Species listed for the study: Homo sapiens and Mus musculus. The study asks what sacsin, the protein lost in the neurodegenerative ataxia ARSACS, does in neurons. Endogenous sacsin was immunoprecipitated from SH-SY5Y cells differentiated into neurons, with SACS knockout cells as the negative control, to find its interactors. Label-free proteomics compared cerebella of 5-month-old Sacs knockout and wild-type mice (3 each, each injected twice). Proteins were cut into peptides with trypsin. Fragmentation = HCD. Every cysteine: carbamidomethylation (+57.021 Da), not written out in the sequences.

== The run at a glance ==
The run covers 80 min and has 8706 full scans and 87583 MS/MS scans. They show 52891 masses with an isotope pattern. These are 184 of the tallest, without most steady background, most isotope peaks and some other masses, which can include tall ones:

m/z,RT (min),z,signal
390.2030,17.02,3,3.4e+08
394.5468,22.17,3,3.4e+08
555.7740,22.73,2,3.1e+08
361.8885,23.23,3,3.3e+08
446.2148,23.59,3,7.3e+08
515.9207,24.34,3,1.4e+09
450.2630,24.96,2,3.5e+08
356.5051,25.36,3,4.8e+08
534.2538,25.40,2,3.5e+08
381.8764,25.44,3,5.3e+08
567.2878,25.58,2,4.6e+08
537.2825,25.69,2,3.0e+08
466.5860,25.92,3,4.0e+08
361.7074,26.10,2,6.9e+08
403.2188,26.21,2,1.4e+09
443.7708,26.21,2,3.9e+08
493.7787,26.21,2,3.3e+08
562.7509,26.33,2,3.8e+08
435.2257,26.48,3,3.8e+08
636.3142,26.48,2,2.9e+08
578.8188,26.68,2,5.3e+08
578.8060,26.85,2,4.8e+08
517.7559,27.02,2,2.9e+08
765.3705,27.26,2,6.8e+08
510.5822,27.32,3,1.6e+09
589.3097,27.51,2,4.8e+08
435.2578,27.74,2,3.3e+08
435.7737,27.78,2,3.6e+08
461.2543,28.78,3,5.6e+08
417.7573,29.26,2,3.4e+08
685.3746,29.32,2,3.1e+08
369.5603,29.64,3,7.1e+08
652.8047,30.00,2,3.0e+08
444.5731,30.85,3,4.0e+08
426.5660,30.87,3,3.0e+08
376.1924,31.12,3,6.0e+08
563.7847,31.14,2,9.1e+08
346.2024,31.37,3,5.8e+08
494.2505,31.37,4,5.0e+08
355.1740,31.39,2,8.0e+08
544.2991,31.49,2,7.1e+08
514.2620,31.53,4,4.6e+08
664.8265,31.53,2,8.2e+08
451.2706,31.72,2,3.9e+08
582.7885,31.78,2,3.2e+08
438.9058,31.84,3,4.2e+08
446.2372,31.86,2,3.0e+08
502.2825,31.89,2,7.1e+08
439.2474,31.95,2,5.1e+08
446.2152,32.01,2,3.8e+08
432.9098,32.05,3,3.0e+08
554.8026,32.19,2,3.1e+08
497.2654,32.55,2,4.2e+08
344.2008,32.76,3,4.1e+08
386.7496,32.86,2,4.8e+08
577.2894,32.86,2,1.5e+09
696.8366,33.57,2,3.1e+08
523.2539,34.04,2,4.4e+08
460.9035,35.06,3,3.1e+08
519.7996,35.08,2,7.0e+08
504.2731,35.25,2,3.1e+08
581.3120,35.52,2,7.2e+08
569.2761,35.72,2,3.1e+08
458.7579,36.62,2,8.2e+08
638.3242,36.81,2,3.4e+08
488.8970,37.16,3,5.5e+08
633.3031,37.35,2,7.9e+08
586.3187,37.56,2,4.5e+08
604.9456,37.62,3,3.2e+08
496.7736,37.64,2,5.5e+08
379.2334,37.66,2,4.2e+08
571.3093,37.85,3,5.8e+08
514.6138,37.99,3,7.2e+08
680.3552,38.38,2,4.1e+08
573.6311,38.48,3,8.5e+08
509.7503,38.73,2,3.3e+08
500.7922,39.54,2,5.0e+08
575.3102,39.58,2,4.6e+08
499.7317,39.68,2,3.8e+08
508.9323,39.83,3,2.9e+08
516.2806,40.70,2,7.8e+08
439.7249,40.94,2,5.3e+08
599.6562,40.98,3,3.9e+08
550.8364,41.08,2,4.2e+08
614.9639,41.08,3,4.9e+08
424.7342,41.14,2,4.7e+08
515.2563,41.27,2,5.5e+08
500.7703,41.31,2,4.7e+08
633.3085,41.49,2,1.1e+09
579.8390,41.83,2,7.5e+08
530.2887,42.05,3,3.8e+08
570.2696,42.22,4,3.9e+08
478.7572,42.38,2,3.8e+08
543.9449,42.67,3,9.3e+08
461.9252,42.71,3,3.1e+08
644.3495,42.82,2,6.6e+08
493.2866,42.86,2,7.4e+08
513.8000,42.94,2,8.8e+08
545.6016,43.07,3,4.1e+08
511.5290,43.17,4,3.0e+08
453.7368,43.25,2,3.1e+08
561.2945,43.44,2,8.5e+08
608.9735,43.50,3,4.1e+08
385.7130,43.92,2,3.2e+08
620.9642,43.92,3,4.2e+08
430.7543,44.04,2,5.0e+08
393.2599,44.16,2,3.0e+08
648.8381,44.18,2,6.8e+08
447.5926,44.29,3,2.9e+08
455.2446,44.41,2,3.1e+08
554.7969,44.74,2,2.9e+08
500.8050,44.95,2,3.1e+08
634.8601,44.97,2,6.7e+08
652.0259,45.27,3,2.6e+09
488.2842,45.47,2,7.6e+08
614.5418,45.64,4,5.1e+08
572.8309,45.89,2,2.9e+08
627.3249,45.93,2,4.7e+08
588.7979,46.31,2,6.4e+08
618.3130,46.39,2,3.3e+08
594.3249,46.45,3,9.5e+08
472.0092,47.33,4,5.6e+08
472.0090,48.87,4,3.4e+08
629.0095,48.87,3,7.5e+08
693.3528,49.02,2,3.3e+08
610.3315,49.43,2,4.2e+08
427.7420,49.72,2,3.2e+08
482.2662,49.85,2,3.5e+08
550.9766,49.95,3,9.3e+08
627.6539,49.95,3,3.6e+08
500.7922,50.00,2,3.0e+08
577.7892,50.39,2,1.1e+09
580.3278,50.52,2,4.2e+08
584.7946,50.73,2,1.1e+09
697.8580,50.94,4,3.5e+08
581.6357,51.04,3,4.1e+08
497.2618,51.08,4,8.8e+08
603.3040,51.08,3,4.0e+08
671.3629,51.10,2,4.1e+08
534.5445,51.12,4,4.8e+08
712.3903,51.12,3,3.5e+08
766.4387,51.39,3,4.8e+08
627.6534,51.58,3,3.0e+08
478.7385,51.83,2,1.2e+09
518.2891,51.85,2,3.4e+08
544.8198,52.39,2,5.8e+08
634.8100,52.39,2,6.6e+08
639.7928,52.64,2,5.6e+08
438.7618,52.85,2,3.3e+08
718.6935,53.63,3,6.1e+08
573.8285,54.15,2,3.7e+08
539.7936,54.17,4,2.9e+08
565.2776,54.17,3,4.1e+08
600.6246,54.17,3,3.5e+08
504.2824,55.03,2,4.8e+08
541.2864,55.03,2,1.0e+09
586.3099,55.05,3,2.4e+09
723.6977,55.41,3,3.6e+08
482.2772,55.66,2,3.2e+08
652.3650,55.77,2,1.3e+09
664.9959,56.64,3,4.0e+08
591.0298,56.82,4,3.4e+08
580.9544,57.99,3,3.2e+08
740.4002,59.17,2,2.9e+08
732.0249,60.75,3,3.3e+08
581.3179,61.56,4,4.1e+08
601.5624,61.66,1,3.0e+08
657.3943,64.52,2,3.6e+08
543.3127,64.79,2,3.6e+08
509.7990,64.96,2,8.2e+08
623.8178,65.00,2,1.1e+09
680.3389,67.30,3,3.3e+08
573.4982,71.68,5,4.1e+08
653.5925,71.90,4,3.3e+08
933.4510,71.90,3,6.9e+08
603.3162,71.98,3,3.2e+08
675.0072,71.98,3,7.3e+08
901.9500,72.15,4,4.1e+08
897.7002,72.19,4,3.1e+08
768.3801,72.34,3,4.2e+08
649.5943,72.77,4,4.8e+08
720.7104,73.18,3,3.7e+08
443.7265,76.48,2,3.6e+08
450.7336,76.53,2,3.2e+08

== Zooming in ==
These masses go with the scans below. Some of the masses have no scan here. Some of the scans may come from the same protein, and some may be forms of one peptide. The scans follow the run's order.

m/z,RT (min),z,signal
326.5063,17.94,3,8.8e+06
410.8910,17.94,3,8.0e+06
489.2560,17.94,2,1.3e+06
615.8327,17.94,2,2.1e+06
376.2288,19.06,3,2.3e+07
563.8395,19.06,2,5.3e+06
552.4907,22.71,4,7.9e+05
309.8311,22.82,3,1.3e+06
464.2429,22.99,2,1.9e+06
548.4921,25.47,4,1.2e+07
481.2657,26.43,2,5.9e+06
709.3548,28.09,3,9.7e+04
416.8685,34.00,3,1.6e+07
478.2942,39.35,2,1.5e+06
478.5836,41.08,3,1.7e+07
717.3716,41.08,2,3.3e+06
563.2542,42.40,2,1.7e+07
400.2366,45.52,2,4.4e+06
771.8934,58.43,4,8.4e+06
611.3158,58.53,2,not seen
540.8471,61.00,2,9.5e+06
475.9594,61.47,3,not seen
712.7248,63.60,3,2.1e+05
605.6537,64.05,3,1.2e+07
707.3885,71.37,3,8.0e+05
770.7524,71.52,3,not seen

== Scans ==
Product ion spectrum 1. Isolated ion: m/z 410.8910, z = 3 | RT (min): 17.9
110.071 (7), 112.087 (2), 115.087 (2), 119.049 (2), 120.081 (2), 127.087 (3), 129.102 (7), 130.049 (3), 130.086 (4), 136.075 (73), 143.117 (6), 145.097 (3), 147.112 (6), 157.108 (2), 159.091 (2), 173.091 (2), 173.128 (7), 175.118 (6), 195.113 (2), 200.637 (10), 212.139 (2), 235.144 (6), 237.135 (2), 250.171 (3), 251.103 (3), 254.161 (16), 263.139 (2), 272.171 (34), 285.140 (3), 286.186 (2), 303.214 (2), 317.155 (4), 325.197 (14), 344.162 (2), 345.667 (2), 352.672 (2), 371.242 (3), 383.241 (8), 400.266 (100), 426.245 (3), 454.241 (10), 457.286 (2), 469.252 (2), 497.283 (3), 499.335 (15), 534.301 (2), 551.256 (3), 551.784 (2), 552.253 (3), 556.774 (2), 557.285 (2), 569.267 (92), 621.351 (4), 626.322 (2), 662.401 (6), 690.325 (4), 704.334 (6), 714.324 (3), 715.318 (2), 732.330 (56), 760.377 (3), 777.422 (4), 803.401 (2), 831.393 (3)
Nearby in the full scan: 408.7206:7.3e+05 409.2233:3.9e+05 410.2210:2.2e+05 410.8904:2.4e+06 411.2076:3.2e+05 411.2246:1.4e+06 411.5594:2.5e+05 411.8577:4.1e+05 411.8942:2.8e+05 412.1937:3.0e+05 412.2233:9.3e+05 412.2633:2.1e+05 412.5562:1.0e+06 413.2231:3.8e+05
Top hit: RPAEDYVPRK
P(correct): 99%
Fragment matches:
| m/z | ion |
|---|---|
| 147.112 | y1 |
| 303.214 | y2 |
| 400.266 | y3 |
| 200.637 | y3(2+) |
| 499.335 | y4 |
| 250.171 | y4(2+) |
| 662.401 | y5 |
| 777.422 | y6 |
| 254.161 | b2 |
| 325.197 | b3 |
| 454.241 | b4 |
| 569.267 | b5 |
| 285.140 | b5(2+) |
| 732.330 | b6 |
| 831.393 | b7 |
| 129.102 | y1-H2O |
| 130.086 | y1-NH3 |
| 286.186 | y2-NH3 |
| 383.241 | y3-NH3 |
| 237.135 | b2-NH3 |
| 551.256 | b5-H2O |
| 714.324 | b6-H2O |
| 426.245 | a4 |
| 704.334 | a6 |
| 803.401 | a7 |
| 235.144 | int(YV-CO) |
| 263.139 | int(YV) |
| 112.087 | Imm-R-NH3 |
| 136.075 | Imm-Y |

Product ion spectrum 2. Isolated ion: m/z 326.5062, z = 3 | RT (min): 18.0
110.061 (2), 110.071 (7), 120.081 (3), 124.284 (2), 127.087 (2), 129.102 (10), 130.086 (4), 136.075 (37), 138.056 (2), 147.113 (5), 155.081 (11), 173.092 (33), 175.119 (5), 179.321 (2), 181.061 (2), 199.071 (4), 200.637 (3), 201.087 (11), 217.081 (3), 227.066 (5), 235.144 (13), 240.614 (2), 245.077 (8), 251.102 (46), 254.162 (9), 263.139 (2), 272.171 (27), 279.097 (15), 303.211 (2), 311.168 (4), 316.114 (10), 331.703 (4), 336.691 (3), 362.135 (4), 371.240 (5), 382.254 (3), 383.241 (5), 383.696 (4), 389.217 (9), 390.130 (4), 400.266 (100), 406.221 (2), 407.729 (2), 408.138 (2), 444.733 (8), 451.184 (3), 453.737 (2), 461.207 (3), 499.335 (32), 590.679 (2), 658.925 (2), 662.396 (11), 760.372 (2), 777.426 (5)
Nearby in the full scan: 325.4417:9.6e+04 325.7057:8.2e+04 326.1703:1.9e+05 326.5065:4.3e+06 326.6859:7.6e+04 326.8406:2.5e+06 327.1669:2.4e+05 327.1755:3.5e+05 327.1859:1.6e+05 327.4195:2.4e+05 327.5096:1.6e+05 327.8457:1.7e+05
Against scan 1, the neutral mass is about 253.15 Da lighter. The two peak together, so the shorter may have broken off the longer in the ion source. The peaks in common include scan 1's y1, y2, y3, y3(2+), y4, y5 and y6. Shifted by that mass: that scan's b4 to 201.087 (b2 here), b5 to 316.114 (b3 here).
Top hit: AEDYVPRK
P(correct): 99%
Fragment matches:
| m/z | ion |
|---|---|
| 147.113 | y1 |
| 303.211 | y2 |
| 400.266 | y3 |
| 200.637 | y3(2+) |
| 499.335 | y4 |
| 662.396 | y5 |
| 331.703 | y5(2+) |
| 777.426 | y6 |
| 389.217 | y6(2+) |
| 453.737 | y7(2+) |
| 201.087 | b2 |
| 316.114 | b3 |
| 129.102 | y1-H2O |
| 130.086 | y1-NH3 |
| 382.254 | y3-H2O |
| 383.241 | y3-NH3 |
| 444.733 | y7-H2O(2+) |
| 173.092 | a2 |
| 217.081 | int(ED-CO) |
| 227.066 | int(ED-H2O) |
| 235.144 | int(YV-CO) |
| 245.077 | int(ED) |
| 251.102 | int(DY-CO) |
| 254.162 | int(PR) |
| 263.139 | int(YV) |
| 279.097 | int(DY) |
| 390.130 | int(EDY-H2O) |
| 408.138 | int(EDY) |
| 136.075 | Imm-Y |

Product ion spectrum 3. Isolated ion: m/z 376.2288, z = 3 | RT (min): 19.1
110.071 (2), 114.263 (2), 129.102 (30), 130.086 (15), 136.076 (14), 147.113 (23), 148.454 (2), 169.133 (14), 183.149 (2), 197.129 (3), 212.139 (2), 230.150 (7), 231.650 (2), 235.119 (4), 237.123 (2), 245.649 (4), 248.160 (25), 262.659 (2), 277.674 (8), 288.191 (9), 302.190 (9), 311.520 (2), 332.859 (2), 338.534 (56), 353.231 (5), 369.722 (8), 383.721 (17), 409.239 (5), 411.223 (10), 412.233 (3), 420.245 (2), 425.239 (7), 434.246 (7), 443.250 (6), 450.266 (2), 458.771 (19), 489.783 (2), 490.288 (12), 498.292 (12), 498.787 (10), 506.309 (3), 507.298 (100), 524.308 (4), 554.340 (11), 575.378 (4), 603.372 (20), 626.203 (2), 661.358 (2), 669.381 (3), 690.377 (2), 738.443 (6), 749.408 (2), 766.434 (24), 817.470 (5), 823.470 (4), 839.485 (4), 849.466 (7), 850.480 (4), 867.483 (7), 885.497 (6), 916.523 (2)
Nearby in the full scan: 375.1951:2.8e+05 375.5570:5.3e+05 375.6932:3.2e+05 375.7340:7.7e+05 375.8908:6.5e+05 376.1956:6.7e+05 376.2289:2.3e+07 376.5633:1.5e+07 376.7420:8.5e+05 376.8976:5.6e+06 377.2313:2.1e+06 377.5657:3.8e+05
Top hit: IPVRHLYTK
P(correct): 99%
Fragment matches:
| m/z | ion |
|---|---|
| 147.113 | y1 |
| 248.160 | y2 |
| 411.223 | y3 |
| 524.308 | y4 |
| 262.659 | y4(2+) |
| 817.470 | y6 |
| 409.239 | y6(2+) |
| 458.771 | y7(2+) |
| 507.298 | y8(2+) |
| 338.534 | y8(3+) |
| 603.372 | b5 |
| 302.190 | b5(2+) |
| 129.102 | y1-H2O |
| 130.086 | y1-NH3 |
| 230.150 | y2-H2O |
| 498.292 | y8-H2O(2+) |
| 498.787 | y8-NH3(2+) |
| 183.149 | a2 |
| 575.378 | a5 |
| 169.133 | int(PV-CO) |
| 197.129 | int(PV) |
| 353.231 | int(PVR) |
| 490.288 | int(PVRH) |
| 766.434 | int(PVRHLY) |
| 110.071 | Imm-H |
| 136.076 | Imm-Y |

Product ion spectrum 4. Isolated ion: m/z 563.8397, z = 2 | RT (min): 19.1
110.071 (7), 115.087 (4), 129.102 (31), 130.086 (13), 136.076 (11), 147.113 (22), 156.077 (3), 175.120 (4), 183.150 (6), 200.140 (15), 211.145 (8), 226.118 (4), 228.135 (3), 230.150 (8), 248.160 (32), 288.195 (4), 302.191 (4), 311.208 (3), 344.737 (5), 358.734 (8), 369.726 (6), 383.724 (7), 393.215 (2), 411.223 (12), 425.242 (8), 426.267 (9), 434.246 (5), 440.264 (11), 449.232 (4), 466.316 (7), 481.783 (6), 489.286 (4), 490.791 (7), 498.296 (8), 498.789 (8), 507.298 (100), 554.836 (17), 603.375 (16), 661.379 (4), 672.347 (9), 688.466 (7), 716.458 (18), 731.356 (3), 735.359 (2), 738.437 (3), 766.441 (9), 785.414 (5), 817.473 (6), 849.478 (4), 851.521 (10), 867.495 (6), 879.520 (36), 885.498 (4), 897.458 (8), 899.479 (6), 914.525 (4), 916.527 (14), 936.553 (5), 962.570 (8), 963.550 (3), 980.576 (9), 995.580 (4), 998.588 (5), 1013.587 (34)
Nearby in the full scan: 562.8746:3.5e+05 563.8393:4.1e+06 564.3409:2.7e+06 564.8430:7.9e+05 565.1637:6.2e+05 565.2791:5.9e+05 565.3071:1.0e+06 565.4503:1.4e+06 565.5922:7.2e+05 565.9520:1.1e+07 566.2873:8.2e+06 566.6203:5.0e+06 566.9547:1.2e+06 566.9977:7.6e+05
The same neutral mass as scan 3, at another charge and at about the same time. Shared peaks include that scan's b5, b5(2+), y1, y2, y3, y6 and y8(2+).
Top hit: IPVRHLYTK
P(correct): 99%
Fragment matches:
| m/z | ion |
|---|---|
| 147.113 | y1 |
| 248.160 | y2 |
| 411.223 | y3 |
| 661.379 | y5 |
| 817.473 | y6 |
| 916.527 | y7 |
| 1013.587 | y8 |
| 507.298 | y8(2+) |
| 211.145 | b2 |
| 466.316 | b4 |
| 603.375 | b5 |
| 302.191 | b5(2+) |
| 716.458 | b6 |
| 358.734 | b6(2+) |
| 879.520 | b7 |
| 440.264 | b7(2+) |
| 980.576 | b8 |
| 490.791 | b8(2+) |
| 129.102 | y1-H2O |
| 130.086 | y1-NH3 |
| 230.150 | y2-H2O |
| 393.215 | y3-H2O |
| 995.580 | y8-H2O |
| 498.296 | y8-H2O(2+) |
| 498.789 | y8-NH3(2+) |
| 962.570 | b8-H2O |
| 963.550 | b8-NH3 |
| 481.783 | b8-H2O(2+) |
| 183.150 | a2 |
| 688.466 | a6 |
| 851.521 | a7 |
| 554.836 | prec-H2O(2+) |
| 766.441 | int(PVRHLY) |
| 110.071 | Imm-H |
| 136.076 | Imm-Y |

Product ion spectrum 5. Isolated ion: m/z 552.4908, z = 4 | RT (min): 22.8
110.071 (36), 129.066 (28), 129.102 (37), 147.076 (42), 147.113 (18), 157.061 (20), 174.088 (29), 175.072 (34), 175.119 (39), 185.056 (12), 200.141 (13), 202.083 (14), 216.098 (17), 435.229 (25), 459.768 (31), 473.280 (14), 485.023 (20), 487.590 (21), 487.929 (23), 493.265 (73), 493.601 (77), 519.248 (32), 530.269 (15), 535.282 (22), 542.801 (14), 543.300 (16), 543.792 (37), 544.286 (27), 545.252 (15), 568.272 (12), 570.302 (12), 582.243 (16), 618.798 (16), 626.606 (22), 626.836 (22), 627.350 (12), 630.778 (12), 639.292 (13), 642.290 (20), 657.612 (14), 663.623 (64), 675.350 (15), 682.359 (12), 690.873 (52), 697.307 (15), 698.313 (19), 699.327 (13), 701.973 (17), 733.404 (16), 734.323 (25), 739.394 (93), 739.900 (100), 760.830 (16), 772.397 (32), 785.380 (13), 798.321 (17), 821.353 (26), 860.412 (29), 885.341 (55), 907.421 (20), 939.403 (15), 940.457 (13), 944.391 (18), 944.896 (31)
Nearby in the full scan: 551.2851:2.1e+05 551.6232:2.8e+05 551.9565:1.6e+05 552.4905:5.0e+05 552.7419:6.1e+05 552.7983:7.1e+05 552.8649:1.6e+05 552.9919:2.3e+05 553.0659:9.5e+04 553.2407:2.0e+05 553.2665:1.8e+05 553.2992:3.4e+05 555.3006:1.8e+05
Top hit: NSQEDLQDRHVSSEEM(ox)MR
P(correct): 50%
Alternatives: NSQEDLQDRHVSSEEMM(ox)R (50%)
Fragment matches, assuming the first:
| m/z | ion |
|---|---|
| 175.119 | y1 |
| 582.243 | y4 |
| 798.321 | y6 |
| 885.341 | y7 |
| 639.292 | y10(2+) |
| 760.830 | y12(2+) |
| 545.252 | y13(3+) |
| 939.403 | y15(2+) |
| 626.606 | y15(3+) |
| 698.313 | y17(3+) |
| 202.083 | b2 |
| 630.778 | y10-NH3(2+) |
| 185.056 | b2-NH3 |
| 174.088 | a2 |
| 110.071 | Imm-H |

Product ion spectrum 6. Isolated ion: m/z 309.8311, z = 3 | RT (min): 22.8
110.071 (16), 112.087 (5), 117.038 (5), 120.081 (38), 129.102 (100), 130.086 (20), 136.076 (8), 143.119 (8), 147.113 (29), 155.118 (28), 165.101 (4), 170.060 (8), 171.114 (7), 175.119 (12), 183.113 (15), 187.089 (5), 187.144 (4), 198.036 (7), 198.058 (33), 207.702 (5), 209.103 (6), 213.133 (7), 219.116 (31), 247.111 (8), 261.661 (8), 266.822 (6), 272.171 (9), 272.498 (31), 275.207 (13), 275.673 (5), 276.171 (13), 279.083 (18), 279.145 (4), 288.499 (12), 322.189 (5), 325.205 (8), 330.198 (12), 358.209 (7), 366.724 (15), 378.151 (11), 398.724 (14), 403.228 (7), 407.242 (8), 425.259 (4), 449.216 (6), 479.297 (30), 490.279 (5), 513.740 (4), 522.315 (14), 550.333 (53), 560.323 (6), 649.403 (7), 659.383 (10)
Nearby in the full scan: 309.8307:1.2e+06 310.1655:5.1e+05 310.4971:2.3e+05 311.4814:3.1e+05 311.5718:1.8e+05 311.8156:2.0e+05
Top hit: MM(ox)VAGFKK
P(correct): 75%
Alternatives: M(ox)MVAGFKK (25%)
Fragment matches, assuming the first:
| m/z | ion |
|---|---|
| 147.113 | y1 |
| 275.207 | y2 |
| 479.297 | y4 |
| 550.333 | y5 |
| 275.673 | y5(2+) |
| 649.403 | y6 |
| 325.205 | y6(2+) |
| 398.724 | y7(2+) |
| 279.083 | b2 |
| 378.151 | b3 |
| 129.102 | y1-H2O |
| 130.086 | y1-NH3 |
| 366.724 | y7-CH4SO(2+) |
| 288.499 | prec-CH4SO(3+) |
| 120.081 | Imm-F |

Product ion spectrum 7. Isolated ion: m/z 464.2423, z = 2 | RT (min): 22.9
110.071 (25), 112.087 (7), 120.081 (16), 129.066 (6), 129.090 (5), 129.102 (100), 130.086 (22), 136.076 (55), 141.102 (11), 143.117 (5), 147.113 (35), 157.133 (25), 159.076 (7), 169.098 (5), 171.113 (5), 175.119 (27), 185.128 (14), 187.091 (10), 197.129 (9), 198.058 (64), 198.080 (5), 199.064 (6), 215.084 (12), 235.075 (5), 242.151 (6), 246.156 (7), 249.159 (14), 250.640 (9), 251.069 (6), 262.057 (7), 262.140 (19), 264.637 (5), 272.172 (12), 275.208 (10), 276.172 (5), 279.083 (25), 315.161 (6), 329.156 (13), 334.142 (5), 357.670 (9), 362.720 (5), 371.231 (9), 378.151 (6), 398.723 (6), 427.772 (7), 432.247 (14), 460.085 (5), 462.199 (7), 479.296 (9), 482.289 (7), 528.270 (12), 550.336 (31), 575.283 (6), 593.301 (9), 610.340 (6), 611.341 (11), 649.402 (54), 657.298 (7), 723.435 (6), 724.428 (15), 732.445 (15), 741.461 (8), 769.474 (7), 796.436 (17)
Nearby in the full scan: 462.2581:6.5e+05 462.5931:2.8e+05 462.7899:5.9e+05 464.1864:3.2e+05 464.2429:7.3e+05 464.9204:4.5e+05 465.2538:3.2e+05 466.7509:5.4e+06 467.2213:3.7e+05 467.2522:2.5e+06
Top hit: MM(ox)VAGFKK
P(correct): 99%
Fragment matches:
| m/z | ion |
|---|---|
| 147.113 | y1 |
| 275.208 | y2 |
| 479.296 | y4 |
| 550.336 | y5 |
| 649.402 | y6 |
| 796.436 | y7 |
| 398.723 | y7(2+) |
| 279.083 | b2 |
| 378.151 | b3 |
| 129.102 | y1-H2O |
| 130.086 | y1-NH3 |
| 215.084 | b2-CH4SO |
| 432.247 | prec-CH4SO(2+) |
| 120.081 | Imm-F |

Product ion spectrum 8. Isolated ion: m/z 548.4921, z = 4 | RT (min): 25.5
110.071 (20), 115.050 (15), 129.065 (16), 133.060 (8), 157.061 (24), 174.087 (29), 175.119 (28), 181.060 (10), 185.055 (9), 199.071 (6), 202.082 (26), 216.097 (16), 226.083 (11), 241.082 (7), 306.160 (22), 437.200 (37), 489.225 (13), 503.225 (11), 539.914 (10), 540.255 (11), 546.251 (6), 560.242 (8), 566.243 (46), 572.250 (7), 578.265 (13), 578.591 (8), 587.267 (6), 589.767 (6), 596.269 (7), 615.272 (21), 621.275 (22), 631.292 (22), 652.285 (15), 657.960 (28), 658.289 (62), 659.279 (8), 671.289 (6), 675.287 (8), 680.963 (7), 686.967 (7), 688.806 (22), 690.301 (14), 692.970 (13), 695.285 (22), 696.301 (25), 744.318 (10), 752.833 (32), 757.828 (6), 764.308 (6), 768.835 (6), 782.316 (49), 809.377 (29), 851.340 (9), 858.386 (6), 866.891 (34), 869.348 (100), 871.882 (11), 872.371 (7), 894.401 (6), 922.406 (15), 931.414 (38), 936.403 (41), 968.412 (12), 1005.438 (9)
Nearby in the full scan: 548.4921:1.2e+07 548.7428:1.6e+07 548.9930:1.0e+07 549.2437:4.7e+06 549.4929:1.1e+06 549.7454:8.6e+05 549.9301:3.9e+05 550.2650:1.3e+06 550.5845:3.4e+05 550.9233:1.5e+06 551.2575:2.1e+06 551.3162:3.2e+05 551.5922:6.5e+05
Top hit: NSQEDLQDRHVSSEEMMR
P(correct): 99%
Fragment matches:
| m/z | ion |
|---|---|
| 175.119 | y1 |
| 306.160 | y2 |
| 437.200 | y3 |
| 566.243 | y4 |
| 695.285 | y5 |
| 782.316 | y6 |
| 869.348 | y7 |
| 968.412 | y8 |
| 631.292 | y10(2+) |
| 688.806 | y11(2+) |
| 752.833 | y12(2+) |
| 809.377 | y13(2+) |
| 866.891 | y14(2+) |
| 578.265 | y14(3+) |
| 931.414 | y15(2+) |
| 621.275 | y15(3+) |
| 692.970 | y17(3+) |
| 202.082 | b2 |
| 764.308 | y6-H2O |
| 851.340 | y7-H2O |
| 744.318 | y12-NH3(2+) |
| 922.406 | y15-H2O(2+) |
| 185.055 | b2-NH3 |
| 174.087 | a2 |
| 216.097 | int(SQ) |
| 110.071 | Imm-H |

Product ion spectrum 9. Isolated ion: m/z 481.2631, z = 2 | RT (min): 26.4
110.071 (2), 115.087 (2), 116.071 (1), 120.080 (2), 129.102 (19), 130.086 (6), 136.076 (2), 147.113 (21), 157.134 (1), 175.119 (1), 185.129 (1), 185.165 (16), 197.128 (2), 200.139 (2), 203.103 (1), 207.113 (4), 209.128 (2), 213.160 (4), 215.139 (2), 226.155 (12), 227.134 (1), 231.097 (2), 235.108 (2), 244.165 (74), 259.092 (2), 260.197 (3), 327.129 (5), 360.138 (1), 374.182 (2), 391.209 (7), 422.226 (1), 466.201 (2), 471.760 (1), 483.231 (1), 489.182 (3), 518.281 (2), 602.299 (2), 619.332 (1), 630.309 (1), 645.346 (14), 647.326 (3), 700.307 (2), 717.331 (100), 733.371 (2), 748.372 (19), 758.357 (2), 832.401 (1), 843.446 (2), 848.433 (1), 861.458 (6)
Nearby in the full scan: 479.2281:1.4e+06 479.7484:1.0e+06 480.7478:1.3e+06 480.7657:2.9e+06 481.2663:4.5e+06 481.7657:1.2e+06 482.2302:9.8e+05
Top hit: KLEEEVSK
P(correct): 50%
Fragment matches:
| m/z | ion |
|---|---|
| 147.113 | y1 |
| 129.102 | y1-H2O |
| 130.086 | y1-NH3 |

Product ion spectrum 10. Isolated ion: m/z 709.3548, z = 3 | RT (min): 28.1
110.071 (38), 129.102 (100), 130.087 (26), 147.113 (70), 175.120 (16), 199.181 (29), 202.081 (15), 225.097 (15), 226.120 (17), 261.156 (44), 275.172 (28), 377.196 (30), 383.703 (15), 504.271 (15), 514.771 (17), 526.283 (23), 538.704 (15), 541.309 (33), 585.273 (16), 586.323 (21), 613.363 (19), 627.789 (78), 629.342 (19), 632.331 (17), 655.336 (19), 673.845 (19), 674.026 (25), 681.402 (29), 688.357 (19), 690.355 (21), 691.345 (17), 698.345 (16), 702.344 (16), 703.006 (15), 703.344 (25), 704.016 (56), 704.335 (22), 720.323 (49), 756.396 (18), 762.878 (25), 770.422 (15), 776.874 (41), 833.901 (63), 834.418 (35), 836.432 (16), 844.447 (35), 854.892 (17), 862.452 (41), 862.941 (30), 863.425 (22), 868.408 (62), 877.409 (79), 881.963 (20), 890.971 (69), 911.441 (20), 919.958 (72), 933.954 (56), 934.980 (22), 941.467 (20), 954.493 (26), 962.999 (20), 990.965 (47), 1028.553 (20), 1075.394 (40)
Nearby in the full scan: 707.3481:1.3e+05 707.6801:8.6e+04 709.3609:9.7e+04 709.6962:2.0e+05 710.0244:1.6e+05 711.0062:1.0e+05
Top hit: SGGGSGGGAARPVSPSPSVLSEGR
P(correct): 90%
Fragment matches:
| m/z | ion |
|---|---|
| 175.120 | y1 |
| 844.447 | y8 |
| 1028.553 | y10 |
| 514.771 | y10(2+) |
| 862.452 | y18(2+) |
| 890.971 | y19(2+) |
| 962.999 | y21(2+) |
| 202.081 | b3 |
| 881.963 | y19-H2O(2+) |
| 954.493 | y21-NH3(2+) |
| 703.344 | prec-H2O(3+) |

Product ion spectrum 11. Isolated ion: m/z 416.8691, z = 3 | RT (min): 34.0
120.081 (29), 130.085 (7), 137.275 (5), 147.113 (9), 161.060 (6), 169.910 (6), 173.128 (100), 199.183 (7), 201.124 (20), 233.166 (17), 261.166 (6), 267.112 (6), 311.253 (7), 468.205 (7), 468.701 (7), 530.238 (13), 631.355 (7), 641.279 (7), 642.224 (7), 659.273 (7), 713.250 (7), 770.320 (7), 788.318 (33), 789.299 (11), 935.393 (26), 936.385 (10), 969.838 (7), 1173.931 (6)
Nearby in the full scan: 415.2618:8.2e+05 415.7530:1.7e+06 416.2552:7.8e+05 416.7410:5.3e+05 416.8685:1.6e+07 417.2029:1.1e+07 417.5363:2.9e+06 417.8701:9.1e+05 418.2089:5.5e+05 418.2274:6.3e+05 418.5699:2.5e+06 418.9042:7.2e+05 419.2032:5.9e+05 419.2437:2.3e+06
Top hit: SIIFEEHMDK
P(correct): 99%
Fragment matches:
| m/z | ion |
|---|---|
| 147.113 | y1 |
| 530.238 | y4 |
| 659.273 | y5 |
| 788.318 | y6 |
| 935.393 | y7 |
| 468.205 | y7(2+) |
| 201.124 | b2 |
| 130.085 | y1-NH3 |
| 641.279 | y5-H2O |
| 770.320 | y6-H2O |
| 173.128 | a2 |
| 120.081 | Imm-F |

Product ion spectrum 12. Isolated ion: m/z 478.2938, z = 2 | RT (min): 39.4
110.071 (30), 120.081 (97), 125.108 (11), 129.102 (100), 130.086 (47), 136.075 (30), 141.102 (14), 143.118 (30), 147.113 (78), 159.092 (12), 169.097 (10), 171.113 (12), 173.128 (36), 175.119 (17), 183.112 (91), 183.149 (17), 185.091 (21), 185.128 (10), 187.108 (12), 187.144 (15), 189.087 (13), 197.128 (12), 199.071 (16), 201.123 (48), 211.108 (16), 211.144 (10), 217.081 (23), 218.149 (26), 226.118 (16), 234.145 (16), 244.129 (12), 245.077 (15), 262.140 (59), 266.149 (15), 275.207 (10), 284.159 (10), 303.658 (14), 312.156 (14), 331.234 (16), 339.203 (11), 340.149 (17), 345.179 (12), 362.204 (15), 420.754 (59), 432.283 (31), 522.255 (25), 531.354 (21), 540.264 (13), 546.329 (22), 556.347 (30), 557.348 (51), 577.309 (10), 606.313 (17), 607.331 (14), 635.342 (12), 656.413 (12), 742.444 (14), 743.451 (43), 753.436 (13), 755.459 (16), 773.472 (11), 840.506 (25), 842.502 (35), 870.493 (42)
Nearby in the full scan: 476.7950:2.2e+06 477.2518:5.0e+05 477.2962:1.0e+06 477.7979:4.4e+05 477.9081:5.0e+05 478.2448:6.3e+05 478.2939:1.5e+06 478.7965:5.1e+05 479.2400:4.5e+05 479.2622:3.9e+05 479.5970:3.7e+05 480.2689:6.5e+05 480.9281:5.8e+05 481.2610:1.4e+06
Top hit: LS(-h2o)EIVTLAK
P(correct): 60%
Alternatives: LSE(-h2o)IVTLAK (25%)
Fragment matches, assuming the first:
| m/z | ion |
|---|---|
| 147.113 | y1 |
| 218.149 | y2 |
| 331.234 | y3 |
| 432.283 | y4 |
| 531.354 | y5 |
| 773.472 | y7 |
| 842.502 | y8 |
| 183.112 | b2 |
| 312.156 | b3 |
| 129.102 | y1-H2O |
| 130.086 | y1-NH3 |
| 201.123 | y2-NH3 |
| 755.459 | y7-H2O |
| 284.159 | a3 |

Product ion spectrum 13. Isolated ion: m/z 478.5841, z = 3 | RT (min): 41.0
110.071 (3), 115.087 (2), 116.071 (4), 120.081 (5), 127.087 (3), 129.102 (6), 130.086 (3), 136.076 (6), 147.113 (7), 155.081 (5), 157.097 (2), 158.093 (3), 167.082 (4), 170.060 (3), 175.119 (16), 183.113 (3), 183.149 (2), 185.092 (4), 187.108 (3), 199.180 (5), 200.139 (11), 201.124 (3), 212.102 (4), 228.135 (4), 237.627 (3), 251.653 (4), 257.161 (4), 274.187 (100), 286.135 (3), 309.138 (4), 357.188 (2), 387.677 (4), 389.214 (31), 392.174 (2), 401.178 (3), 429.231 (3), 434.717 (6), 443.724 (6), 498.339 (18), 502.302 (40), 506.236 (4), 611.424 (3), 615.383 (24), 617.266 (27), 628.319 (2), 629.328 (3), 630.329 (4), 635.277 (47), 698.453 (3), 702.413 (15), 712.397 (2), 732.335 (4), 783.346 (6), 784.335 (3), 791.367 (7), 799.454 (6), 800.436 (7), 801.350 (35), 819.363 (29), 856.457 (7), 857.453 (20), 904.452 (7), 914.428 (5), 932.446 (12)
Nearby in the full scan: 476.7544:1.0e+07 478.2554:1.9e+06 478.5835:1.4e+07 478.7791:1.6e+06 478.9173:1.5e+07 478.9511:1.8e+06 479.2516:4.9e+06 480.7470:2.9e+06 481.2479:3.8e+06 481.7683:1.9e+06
Top hit: EARYDPSLLDVR
P(correct): 99%
Fragment matches:
| m/z | ion |
|---|---|
| 175.119 | y1 |
| 274.187 | y2 |
| 389.214 | y3 |
| 502.302 | y4 |
| 251.653 | y4(2+) |
| 615.383 | y5 |
| 702.413 | y6 |
| 357.188 | b3 |
| 635.277 | b5 |
| 732.335 | b6 |
| 819.363 | b7 |
| 932.446 | b8 |
| 158.093 | y1-NH3 |
| 257.161 | y2-NH3 |
| 617.266 | b5-H2O |
| 309.138 | b5-H2O(2+) |
| 801.350 | b7-H2O |
| 401.178 | b7-H2O(2+) |
| 914.428 | b8-H2O |
| 791.367 | a7 |
| 904.452 | a8 |
| 157.097 | int(PS-CO) |
| 167.082 | int(PS-H2O) |
| 183.113 | int(SL-H2O) |
| 185.092 | int(PS) |
| 201.124 | int(SL) |
| 429.231 | int(SLLD) |
| 506.236 | int(ARYD) |
| 136.076 | Imm-Y |

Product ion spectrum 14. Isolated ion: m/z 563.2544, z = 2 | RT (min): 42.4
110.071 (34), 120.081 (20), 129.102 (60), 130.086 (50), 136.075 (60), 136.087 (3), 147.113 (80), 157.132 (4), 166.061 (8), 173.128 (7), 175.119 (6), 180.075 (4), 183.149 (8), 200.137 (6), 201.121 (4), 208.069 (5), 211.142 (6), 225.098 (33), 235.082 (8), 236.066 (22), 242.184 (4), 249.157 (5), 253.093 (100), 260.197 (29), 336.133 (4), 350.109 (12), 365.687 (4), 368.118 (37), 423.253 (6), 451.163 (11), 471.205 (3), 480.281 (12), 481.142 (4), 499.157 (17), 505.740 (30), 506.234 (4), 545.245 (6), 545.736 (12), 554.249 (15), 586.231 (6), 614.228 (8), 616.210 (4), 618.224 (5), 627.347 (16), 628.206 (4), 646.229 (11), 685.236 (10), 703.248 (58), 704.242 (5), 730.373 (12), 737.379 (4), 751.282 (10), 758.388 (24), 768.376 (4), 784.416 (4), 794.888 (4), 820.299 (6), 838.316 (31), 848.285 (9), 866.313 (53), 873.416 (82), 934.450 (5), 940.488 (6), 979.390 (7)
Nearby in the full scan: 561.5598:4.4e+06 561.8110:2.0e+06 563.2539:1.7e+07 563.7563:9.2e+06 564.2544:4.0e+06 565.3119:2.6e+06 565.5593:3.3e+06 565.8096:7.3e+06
Top hit: DHDMFGYIK
P(correct): 99%
Fragment matches:
| m/z | ion |
|---|---|
| 147.113 | y1 |
| 260.197 | y2 |
| 480.281 | y4 |
| 627.347 | y5 |
| 758.388 | y6 |
| 873.416 | y7 |
| 505.740 | y8(2+) |
| 253.093 | b2 |
| 368.118 | b3 |
| 499.157 | b4 |
| 646.229 | b5 |
| 703.248 | b6 |
| 866.313 | b7 |
| 979.390 | b8 |
| 129.102 | y1-H2O |
| 130.086 | y1-NH3 |
| 242.184 | y2-H2O |
| 235.082 | b2-H2O |
| 350.109 | b3-H2O |
| 685.236 | b6-H2O |
| 225.098 | a2 |
| 838.316 | a7 |
| 554.249 | prec-H2O(2+) |
| 451.163 | int(DMFG) |
| 110.071 | Imm-H |
| 120.081 | Imm-F |
| 136.075 | Imm-Y |

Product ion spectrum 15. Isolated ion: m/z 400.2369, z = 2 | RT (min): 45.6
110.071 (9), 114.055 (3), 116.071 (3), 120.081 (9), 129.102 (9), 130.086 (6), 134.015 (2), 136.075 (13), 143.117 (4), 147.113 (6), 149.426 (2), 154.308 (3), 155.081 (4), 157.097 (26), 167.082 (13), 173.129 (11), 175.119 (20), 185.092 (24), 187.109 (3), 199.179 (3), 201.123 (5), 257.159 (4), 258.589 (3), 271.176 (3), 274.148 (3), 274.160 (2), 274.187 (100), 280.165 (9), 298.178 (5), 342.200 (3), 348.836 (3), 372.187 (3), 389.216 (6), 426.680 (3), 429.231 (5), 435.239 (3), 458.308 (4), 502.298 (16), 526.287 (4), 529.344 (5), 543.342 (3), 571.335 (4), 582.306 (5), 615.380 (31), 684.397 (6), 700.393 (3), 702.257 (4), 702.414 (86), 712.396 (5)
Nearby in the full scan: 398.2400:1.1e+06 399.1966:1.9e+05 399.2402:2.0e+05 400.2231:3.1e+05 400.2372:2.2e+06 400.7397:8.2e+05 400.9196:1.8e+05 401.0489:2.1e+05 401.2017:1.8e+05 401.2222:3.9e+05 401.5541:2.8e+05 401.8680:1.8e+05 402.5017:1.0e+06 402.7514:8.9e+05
Relative to scan 13, the neutral mass is about 634.27 Da lighter. Recurring here: scan 13's y1, y2, y3, y4, y5 and y6. Shifted by that mass: scan 13's b7 to 185.092 (b2 here), b8 to 298.178 (b3 here).
Top hit: PSLLDVR
P(correct): 99%
Fragment matches:
| m/z | ion |
|---|---|
| 175.119 | y1 |
| 274.187 | y2 |
| 389.216 | y3 |
| 502.298 | y4 |
| 615.380 | y5 |
| 702.414 | y6 |
| 185.092 | b2 |
| 298.178 | b3 |
| 526.287 | b5 |
| 257.159 | y2-NH3 |
| 372.187 | y3-NH3 |
| 684.397 | y6-H2O |
| 167.082 | b2-H2O |
| 280.165 | b3-H2O |
| 157.097 | a2 |
| 173.129 | int(SL-CO) |
| 201.123 | int(SL) |
| 342.200 | int(LLD) |
| 429.231 | int(SLLD) |

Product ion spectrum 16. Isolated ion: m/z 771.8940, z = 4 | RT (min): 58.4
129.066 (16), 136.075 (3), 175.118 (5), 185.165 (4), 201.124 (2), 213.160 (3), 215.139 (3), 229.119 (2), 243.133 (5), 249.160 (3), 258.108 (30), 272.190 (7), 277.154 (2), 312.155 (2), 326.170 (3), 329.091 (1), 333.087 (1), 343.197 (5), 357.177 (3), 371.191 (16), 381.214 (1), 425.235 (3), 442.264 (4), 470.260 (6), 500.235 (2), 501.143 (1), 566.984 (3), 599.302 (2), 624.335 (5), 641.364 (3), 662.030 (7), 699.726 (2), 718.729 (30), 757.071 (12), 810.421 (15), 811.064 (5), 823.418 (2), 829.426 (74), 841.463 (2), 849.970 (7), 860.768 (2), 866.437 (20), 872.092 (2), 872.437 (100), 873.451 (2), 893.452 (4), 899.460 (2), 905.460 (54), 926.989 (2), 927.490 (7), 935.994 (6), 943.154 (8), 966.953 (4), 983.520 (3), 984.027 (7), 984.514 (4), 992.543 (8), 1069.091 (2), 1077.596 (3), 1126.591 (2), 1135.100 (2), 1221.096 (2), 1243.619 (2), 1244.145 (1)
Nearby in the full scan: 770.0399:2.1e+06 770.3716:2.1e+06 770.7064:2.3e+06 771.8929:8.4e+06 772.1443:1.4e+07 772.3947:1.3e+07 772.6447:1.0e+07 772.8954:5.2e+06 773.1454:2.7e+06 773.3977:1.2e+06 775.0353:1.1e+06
Top hit: GAELVEGCDGILGDNFRPTQPLSDRVIR
P(correct): 99%
Fragment matches:
| m/z | ion |
|---|---|
| 175.118 | y1 |
| 272.190 | y4(2+) |
| 641.364 | y11(2+) |
| 849.970 | y14(2+) |
| 566.984 | y14(3+) |
| 935.994 | y16(2+) |
| 624.335 | y16(3+) |
| 992.543 | y17(2+) |
| 662.030 | y17(3+) |
| 699.726 | y18(3+) |
| 1077.596 | y19(2+) |
| 718.729 | y19(3+) |
| 1135.100 | y20(2+) |
| 757.071 | y20(3+) |
| 810.421 | y21(3+) |
| 1243.619 | y22(2+) |
| 829.426 | y22(3+) |
| 872.437 | y23(3+) |
| 905.460 | y24(3+) |
| 943.154 | y25(3+) |
| 129.066 | b2 |
| 258.108 | b3 |
| 371.191 | b4 |
| 470.260 | b5 |
| 599.302 | b6 |
| 841.463 | y14-NH3(2+) |
| 926.989 | y16-H2O(2+) |
| 927.490 | y16-NH3(2+) |
| 984.027 | y17-NH3(2+) |
| 1126.591 | y20-NH3(2+) |
| 343.197 | a4 |
| 442.264 | a5 |
| 185.165 | int(LV-CO) |
| 201.124 | int(LS) |
| 213.160 | int(LV) |
| 215.139 | int(EL-CO) |
| 229.119 | int(VE) |
| 243.133 | int(EL) |
| 333.087 | int(GCD) |

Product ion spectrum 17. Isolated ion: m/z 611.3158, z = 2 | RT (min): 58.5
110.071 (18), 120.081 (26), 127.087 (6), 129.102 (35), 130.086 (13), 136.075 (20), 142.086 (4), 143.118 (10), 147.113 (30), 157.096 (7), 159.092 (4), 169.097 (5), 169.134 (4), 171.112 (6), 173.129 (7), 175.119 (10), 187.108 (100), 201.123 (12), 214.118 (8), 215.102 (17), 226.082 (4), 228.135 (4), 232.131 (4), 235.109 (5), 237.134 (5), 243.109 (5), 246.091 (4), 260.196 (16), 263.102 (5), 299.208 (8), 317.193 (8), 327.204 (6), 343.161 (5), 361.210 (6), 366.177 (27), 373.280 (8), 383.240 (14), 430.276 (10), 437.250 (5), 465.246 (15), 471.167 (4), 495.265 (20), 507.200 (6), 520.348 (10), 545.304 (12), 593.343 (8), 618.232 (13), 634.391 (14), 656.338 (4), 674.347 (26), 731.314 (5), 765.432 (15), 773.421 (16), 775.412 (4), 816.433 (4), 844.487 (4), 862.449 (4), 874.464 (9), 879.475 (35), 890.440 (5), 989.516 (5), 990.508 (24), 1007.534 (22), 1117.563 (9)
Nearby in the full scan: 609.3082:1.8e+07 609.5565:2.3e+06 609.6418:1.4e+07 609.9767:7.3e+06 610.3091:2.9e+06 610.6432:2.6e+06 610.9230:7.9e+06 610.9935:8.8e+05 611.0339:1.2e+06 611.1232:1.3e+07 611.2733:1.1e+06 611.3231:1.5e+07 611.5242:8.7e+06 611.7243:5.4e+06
Top hit: DVQNMNFLLK
P(correct): 99%
Fragment matches:
| m/z | ion |
|---|---|
| 147.113 | y1 |
| 260.196 | y2 |
| 373.280 | y3 |
| 520.348 | y4 |
| 634.391 | y5 |
| 765.432 | y6 |
| 879.475 | y7 |
| 1007.534 | y8 |
| 215.102 | b2 |
| 343.161 | b3 |
| 129.102 | y1-H2O |
| 130.086 | y1-NH3 |
| 862.449 | y7-NH3 |
| 990.508 | y8-NH3 |
| 187.108 | a2 |
| 228.135 | int(VQ) |
| 243.109 | int(QN) |
| 246.091 | int(NM) |
| 507.200 | int(NMNF) |
| 120.081 | Imm-F |

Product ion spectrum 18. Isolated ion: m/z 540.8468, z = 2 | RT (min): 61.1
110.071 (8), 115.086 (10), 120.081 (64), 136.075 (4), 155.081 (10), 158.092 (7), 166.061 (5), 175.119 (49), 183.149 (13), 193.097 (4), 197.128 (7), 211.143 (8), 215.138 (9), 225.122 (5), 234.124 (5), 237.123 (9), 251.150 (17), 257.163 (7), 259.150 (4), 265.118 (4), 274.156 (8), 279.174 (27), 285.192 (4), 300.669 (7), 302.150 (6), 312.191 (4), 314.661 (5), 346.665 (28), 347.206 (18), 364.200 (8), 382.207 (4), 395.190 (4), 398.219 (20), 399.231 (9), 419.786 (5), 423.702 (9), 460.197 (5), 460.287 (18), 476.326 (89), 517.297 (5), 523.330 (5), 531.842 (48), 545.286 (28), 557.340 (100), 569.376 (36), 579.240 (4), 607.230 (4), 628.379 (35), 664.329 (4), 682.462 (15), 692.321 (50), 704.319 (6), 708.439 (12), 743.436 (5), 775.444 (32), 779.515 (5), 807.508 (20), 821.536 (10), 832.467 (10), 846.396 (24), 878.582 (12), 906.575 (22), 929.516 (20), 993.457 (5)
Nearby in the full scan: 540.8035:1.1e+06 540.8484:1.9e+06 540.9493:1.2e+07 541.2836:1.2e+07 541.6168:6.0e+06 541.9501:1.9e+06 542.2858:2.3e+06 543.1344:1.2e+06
Top hit: EIRIPVVVR
P(correct): 99%
Fragment matches:
| m/z | ion |
|---|---|
| 175.119 | y1 |
| 569.376 | y5 |
| 285.192 | y5(2+) |
| 682.462 | y6 |
| 419.786 | y7(2+) |
| 476.326 | y8(2+) |
| 399.231 | b3 |
| 708.439 | b6 |
| 807.508 | b7 |
| 906.575 | b8 |
| 158.092 | y1-NH3 |
| 257.163 | y2-NH3 |
| 821.536 | y7-NH3 |
| 225.122 | b2-H2O |
| 382.207 | b3-NH3 |
| 215.138 | a2 |
| 779.515 | a7 |
| 878.582 | a8 |
| 531.842 | prec-H2O(2+) |

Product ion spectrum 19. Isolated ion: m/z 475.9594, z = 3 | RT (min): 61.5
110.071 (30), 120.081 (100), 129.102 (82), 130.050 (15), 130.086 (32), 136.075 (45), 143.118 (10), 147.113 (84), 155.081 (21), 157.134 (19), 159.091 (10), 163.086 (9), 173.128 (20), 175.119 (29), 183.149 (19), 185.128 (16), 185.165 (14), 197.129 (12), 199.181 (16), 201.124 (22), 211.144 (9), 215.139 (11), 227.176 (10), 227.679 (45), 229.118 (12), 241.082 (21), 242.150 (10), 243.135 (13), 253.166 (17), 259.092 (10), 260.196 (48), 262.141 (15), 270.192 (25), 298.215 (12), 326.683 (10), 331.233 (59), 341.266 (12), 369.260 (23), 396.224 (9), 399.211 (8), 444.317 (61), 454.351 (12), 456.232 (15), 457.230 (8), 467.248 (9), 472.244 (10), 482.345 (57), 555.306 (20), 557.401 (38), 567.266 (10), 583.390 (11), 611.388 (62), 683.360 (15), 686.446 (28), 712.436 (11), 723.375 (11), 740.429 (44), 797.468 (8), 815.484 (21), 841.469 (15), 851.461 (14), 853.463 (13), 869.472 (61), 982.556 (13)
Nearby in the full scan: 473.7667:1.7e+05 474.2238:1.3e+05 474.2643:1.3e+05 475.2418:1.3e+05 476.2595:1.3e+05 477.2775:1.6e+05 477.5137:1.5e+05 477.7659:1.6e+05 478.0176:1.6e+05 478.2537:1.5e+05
Top hit: LRVLEEELLALK
P(correct): 99%
Fragment matches:
| m/z | ion |
|---|---|
| 147.113 | y1 |
| 260.196 | y2 |
| 331.233 | y3 |
| 444.317 | y4 |
| 557.401 | y5 |
| 686.446 | y6 |
| 815.484 | y7 |
| 270.192 | b2 |
| 369.260 | b3 |
| 482.345 | b4 |
| 611.388 | b5 |
| 740.429 | b6 |
| 869.472 | b7 |
| 982.556 | b8 |
| 129.102 | y1-H2O |
| 130.086 | y1-NH3 |
| 797.468 | y7-H2O |
| 253.166 | b2-NH3 |
| 851.461 | b7-H2O |
| 341.266 | a3 |
| 454.351 | a4 |
| 583.390 | a5 |
| 712.436 | a6 |
| 157.134 | int(LA-CO) |
| 185.128 | int(LA) |
| 199.181 | int(LL-CO) |
| 215.139 | int(LE-CO) |
| 227.176 | int(LL) |
| 241.082 | int(EE-H2O) |
| 243.135 | int(LE) |
| 259.092 | int(EE) |
| 298.215 | int(LLA) |

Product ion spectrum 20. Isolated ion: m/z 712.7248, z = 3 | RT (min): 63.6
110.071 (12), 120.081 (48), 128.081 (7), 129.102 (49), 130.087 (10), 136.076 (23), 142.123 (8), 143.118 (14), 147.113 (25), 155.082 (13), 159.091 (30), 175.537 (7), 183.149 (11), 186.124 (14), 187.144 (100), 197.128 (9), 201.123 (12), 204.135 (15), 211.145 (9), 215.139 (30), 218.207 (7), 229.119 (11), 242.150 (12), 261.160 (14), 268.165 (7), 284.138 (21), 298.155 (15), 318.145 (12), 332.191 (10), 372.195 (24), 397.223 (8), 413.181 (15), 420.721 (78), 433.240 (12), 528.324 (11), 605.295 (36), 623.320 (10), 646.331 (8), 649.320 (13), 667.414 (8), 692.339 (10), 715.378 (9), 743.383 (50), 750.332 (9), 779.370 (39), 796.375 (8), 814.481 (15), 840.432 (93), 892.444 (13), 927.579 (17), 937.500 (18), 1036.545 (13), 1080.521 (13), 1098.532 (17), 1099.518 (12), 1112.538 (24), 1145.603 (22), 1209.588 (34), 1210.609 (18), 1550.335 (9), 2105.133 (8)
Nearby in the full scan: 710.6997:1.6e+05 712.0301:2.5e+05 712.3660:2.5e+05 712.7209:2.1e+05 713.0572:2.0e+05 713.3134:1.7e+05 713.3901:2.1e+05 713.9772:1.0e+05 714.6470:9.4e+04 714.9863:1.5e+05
Top hit: GKTPGIIFIPGYLSNM(ox)NGIK
P(correct): 90%
Fragment matches:
| m/z | ion |
|---|---|
| 147.113 | y1 |
| 692.339 | y6 |
| 779.370 | y7 |
| 1112.538 | y10 |
| 1209.588 | y11 |
| 605.295 | y11(2+) |
| 186.124 | b2 |
| 667.414 | b7 |
| 814.481 | b8 |
| 129.102 | y1-H2O |
| 130.087 | y1-NH3 |
| 268.165 | int(PGI) |
| 318.145 | int(PGY) |
| 120.081 | Imm-F |
| 136.076 | Imm-Y |

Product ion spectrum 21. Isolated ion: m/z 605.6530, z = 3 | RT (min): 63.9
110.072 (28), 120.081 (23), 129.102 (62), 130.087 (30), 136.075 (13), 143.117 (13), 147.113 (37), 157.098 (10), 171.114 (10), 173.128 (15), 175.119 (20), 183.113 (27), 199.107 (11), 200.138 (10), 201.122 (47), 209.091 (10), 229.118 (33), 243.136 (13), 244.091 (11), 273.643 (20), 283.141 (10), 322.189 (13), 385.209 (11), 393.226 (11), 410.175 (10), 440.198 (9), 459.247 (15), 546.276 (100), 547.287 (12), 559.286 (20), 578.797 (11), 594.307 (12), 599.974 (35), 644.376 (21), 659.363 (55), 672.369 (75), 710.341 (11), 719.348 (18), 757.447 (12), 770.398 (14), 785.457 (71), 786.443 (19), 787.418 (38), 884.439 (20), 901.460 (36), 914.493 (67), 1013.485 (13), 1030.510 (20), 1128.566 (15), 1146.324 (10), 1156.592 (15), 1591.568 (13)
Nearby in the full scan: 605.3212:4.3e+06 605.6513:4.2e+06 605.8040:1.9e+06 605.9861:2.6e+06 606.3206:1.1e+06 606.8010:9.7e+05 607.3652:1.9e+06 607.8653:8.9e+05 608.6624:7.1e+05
Top hit: DRLSSLLENQISHFR
P(correct): 99%
Fragment matches:
| m/z | ion |
|---|---|
| 175.119 | y1 |
| 322.189 | y2 |
| 459.247 | y3 |
| 546.276 | y4 |
| 273.643 | y4(2+) |
| 659.363 | y5 |
| 787.418 | y6 |
| 901.460 | y7 |
| 1030.510 | y8 |
| 559.286 | b5 |
| 672.369 | b6 |
| 785.457 | b7 |
| 393.226 | b7(2+) |
| 914.493 | b8 |
| 1156.592 | b10 |
| 578.797 | b10(2+) |
| 770.398 | y6-NH3 |
| 385.209 | y6-H2O(2+) |
| 884.439 | y7-NH3 |
| 1013.485 | y8-NH3 |
| 644.376 | a6 |
| 599.974 | prec-NH3(3+) |
| 173.128 | int(LS-CO) |
| 183.113 | int(LS-H2O) |
| 201.122 | int(LS) |
| 243.136 | int(LE) |
| 244.091 | int(EN) |
| 110.072 | Imm-H |
| 120.081 | Imm-F |

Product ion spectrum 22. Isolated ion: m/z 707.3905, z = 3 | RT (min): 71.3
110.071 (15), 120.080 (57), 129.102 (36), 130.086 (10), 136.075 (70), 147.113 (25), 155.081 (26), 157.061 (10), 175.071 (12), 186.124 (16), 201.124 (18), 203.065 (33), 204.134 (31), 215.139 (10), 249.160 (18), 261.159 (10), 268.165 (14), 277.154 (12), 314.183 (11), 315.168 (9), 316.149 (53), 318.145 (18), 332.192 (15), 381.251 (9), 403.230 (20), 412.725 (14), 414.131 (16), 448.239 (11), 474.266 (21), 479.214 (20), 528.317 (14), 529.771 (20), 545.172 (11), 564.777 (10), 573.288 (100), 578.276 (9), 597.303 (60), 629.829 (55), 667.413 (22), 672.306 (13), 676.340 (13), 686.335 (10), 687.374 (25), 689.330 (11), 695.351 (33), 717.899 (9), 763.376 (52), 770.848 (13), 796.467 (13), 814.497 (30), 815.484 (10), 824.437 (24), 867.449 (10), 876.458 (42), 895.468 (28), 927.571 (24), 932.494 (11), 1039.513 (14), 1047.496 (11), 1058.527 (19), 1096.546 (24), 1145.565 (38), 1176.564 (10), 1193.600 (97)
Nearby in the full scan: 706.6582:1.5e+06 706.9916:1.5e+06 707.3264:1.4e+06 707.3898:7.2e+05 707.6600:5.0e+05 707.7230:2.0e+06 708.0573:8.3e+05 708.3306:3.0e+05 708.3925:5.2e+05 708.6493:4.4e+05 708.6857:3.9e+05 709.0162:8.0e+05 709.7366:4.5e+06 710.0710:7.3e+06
Relative to scan 20, this peptide measures about 16.00 Da lighter. The peaks in common include that scan's b2, b7 and y1. Moved by the same mass, divided by the ion's charge: that scan's y6 to 676.340, y7 to 763.376, y10 to 1096.546, y11 to 1193.600, y11(2+) to 597.303.
Top hit: GKTPGIIFIPGYLSNMNGIK
P(correct): 99%
Fragment matches:
| m/z | ion |
|---|---|
| 147.113 | y1 |
| 676.340 | y6 |
| 763.376 | y7 |
| 876.458 | y8 |
| 1039.513 | y9 |
| 1096.546 | y10 |
| 1193.600 | y11 |
| 597.303 | y11(2+) |
| 186.124 | b2 |
| 667.413 | b7 |
| 927.571 | b9 |
| 129.102 | y1-H2O |
| 130.086 | y1-NH3 |
| 1176.564 | y11-NH3 |
| 796.467 | b8-H2O |
| 268.165 | int(PGI) |
| 315.168 | int(LSN) |
| 318.145 | int(PGY) |
| 381.251 | int(PGII) |
| 528.317 | int(PGIIF) |
| 120.080 | Imm-F |
| 136.075 | Imm-Y |

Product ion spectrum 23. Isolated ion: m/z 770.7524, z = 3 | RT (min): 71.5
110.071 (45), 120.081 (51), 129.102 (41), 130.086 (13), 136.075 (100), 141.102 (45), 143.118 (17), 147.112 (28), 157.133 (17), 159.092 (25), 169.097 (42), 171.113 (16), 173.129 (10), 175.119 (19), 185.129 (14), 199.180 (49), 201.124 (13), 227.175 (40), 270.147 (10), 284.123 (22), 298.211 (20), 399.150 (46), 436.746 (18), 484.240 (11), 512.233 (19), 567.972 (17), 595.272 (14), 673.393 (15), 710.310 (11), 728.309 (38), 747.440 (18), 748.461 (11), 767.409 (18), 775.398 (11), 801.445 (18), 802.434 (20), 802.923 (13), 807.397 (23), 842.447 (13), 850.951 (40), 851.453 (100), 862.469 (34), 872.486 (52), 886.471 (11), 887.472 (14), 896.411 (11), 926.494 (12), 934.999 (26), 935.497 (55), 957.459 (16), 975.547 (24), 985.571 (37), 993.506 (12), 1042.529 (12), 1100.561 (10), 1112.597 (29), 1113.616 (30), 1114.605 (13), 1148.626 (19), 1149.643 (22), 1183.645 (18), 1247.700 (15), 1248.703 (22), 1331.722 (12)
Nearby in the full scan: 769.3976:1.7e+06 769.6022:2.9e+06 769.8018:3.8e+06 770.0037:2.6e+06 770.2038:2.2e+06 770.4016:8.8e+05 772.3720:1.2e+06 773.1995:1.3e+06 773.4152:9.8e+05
Top hit: KVGGNLHCIIAFQRLNWQR
P(correct): 50%
Fragment matches:
| m/z | ion |
|---|---|
| 175.119 | y1 |
| 872.486 | y6 |
| 436.746 | y6(2+) |
| 1331.722 | y10 |
| 802.923 | y12(2+) |
| 110.071 | Imm-H |
| 120.081 | Imm-F |
| 159.092 | Imm-W |
Likely also present: KGSITSVQAIYVPADDLTDPAPATTFAHLDATTVLSR (5+), giving y7 747.440, b8 801.445, y9 975.547, b10 985.571, b11 1148.626, y11 1183.645, b12 1247.700

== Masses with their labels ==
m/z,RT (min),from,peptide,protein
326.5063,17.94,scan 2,AEDYVPRK,Tceal3 (or a close relative)
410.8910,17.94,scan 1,RPAEDYVPRK,Tceal3 (or a close relative)
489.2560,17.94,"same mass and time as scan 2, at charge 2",AEDYVPRK,Tceal3 (or a close relative)
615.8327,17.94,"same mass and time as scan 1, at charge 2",RPAEDYVPRK,Tceal3 (or a close relative)
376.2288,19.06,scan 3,IPVRHLYTK,Hnrnpu
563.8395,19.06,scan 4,IPVRHLYTK,Hnrnpu
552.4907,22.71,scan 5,NSQEDLQDRHVSSEEM(ox)MR (site uncertain),Tceal3 (or a close relative)
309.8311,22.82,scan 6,MM(ox)VAGFKK (site uncertain),Hnrnpu
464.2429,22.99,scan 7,MM(ox)VAGFKK,Hnrnpu
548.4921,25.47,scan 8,NSQEDLQDRHVSSEEMMR,Tceal3 (or a close relative)
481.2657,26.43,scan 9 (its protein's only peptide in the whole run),KLEEEVSK (uncertain),"Olfml2b (or a close relative), if the peptide is right (rests on one peptide)"
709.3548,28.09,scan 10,SGGGSGGGAARPVSPSPSVLSEGR,Cadps2
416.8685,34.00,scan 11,SIIFEEHMDK,Hibch
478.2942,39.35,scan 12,LS(-h2o)EIVTLAK (site uncertain),Sucla2
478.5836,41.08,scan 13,EARYDPSLLDVR,Ca8
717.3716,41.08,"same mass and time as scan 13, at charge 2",EARYDPSLLDVR,Ca8
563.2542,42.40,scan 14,DHDMFGYIK,Ndufc2
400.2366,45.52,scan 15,PSLLDVR,Ca8 (or a close relative)
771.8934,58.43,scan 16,GAELVEGCDGILGDNFRPTQPLSDRVIR,Ca8
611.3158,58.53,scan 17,DVQNMNFLLK,Ktn1
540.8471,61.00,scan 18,EIRIPVVVR,Sucla2
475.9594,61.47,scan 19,LRVLEEELLALK,Hibch
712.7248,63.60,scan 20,GKTPGIIFIPGYLSNM(ox)NGIK,Abhd10
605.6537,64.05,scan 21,DRLSSLLENQISHFR,Cadps2
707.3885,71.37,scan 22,GKTPGIIFIPGYLSNMNGIK,Abhd10
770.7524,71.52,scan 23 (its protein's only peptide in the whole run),KVGGNLHCIIAFQRLNWQR (only a guess),"BIVM, if the peptide is right (rests on one peptide)"

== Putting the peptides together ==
- Scans 1, 2, 5 and 8: 3 peptides of Transcription elongation factor A protein-like 3 (Tceal3, Q8R0A5). These scans cover residues 99-108 and 123-140 of its 200 residues. Each could also come from a close relative.
- Scans 3, 4, 6 and 7: 2 peptides of Heterogeneous nuclear ribonucleoprotein U (Hnrnpu, Q8VEK3). These scans cover residues 320-328 and 513-520 of its 800 residues.
- Scans 10 and 21: 2 peptides of Calcium-dependent secretion activator 2 (Cadps2, Q8BYR5). These scans cover residues 48-71 and 750-764 of its 1297 residues.
- Scans 11 and 19: 2 peptides of 3-hydroxyisobutyryl-CoA hydrolase, mitochondrial (Hibch, Q8QZS1). These scans cover residues 221-232 and 257-266 of its 385 residues.
- Scans 12 and 18: 2 peptides of Succinate--CoA ligase [ADP-forming] subunit beta, mitochondrial (Sucla2, Q9Z2I9). These scans cover residues 399-407 and 443-451 of its 463 residues.
- Scans 13, 15 and 16: 3 peptides of Carbonic anhydrase-related protein (Ca8, P28651). These scans cover residues 59-70 and 260-287 of its 291 residues. 1 of the peptides could also come from a close relative.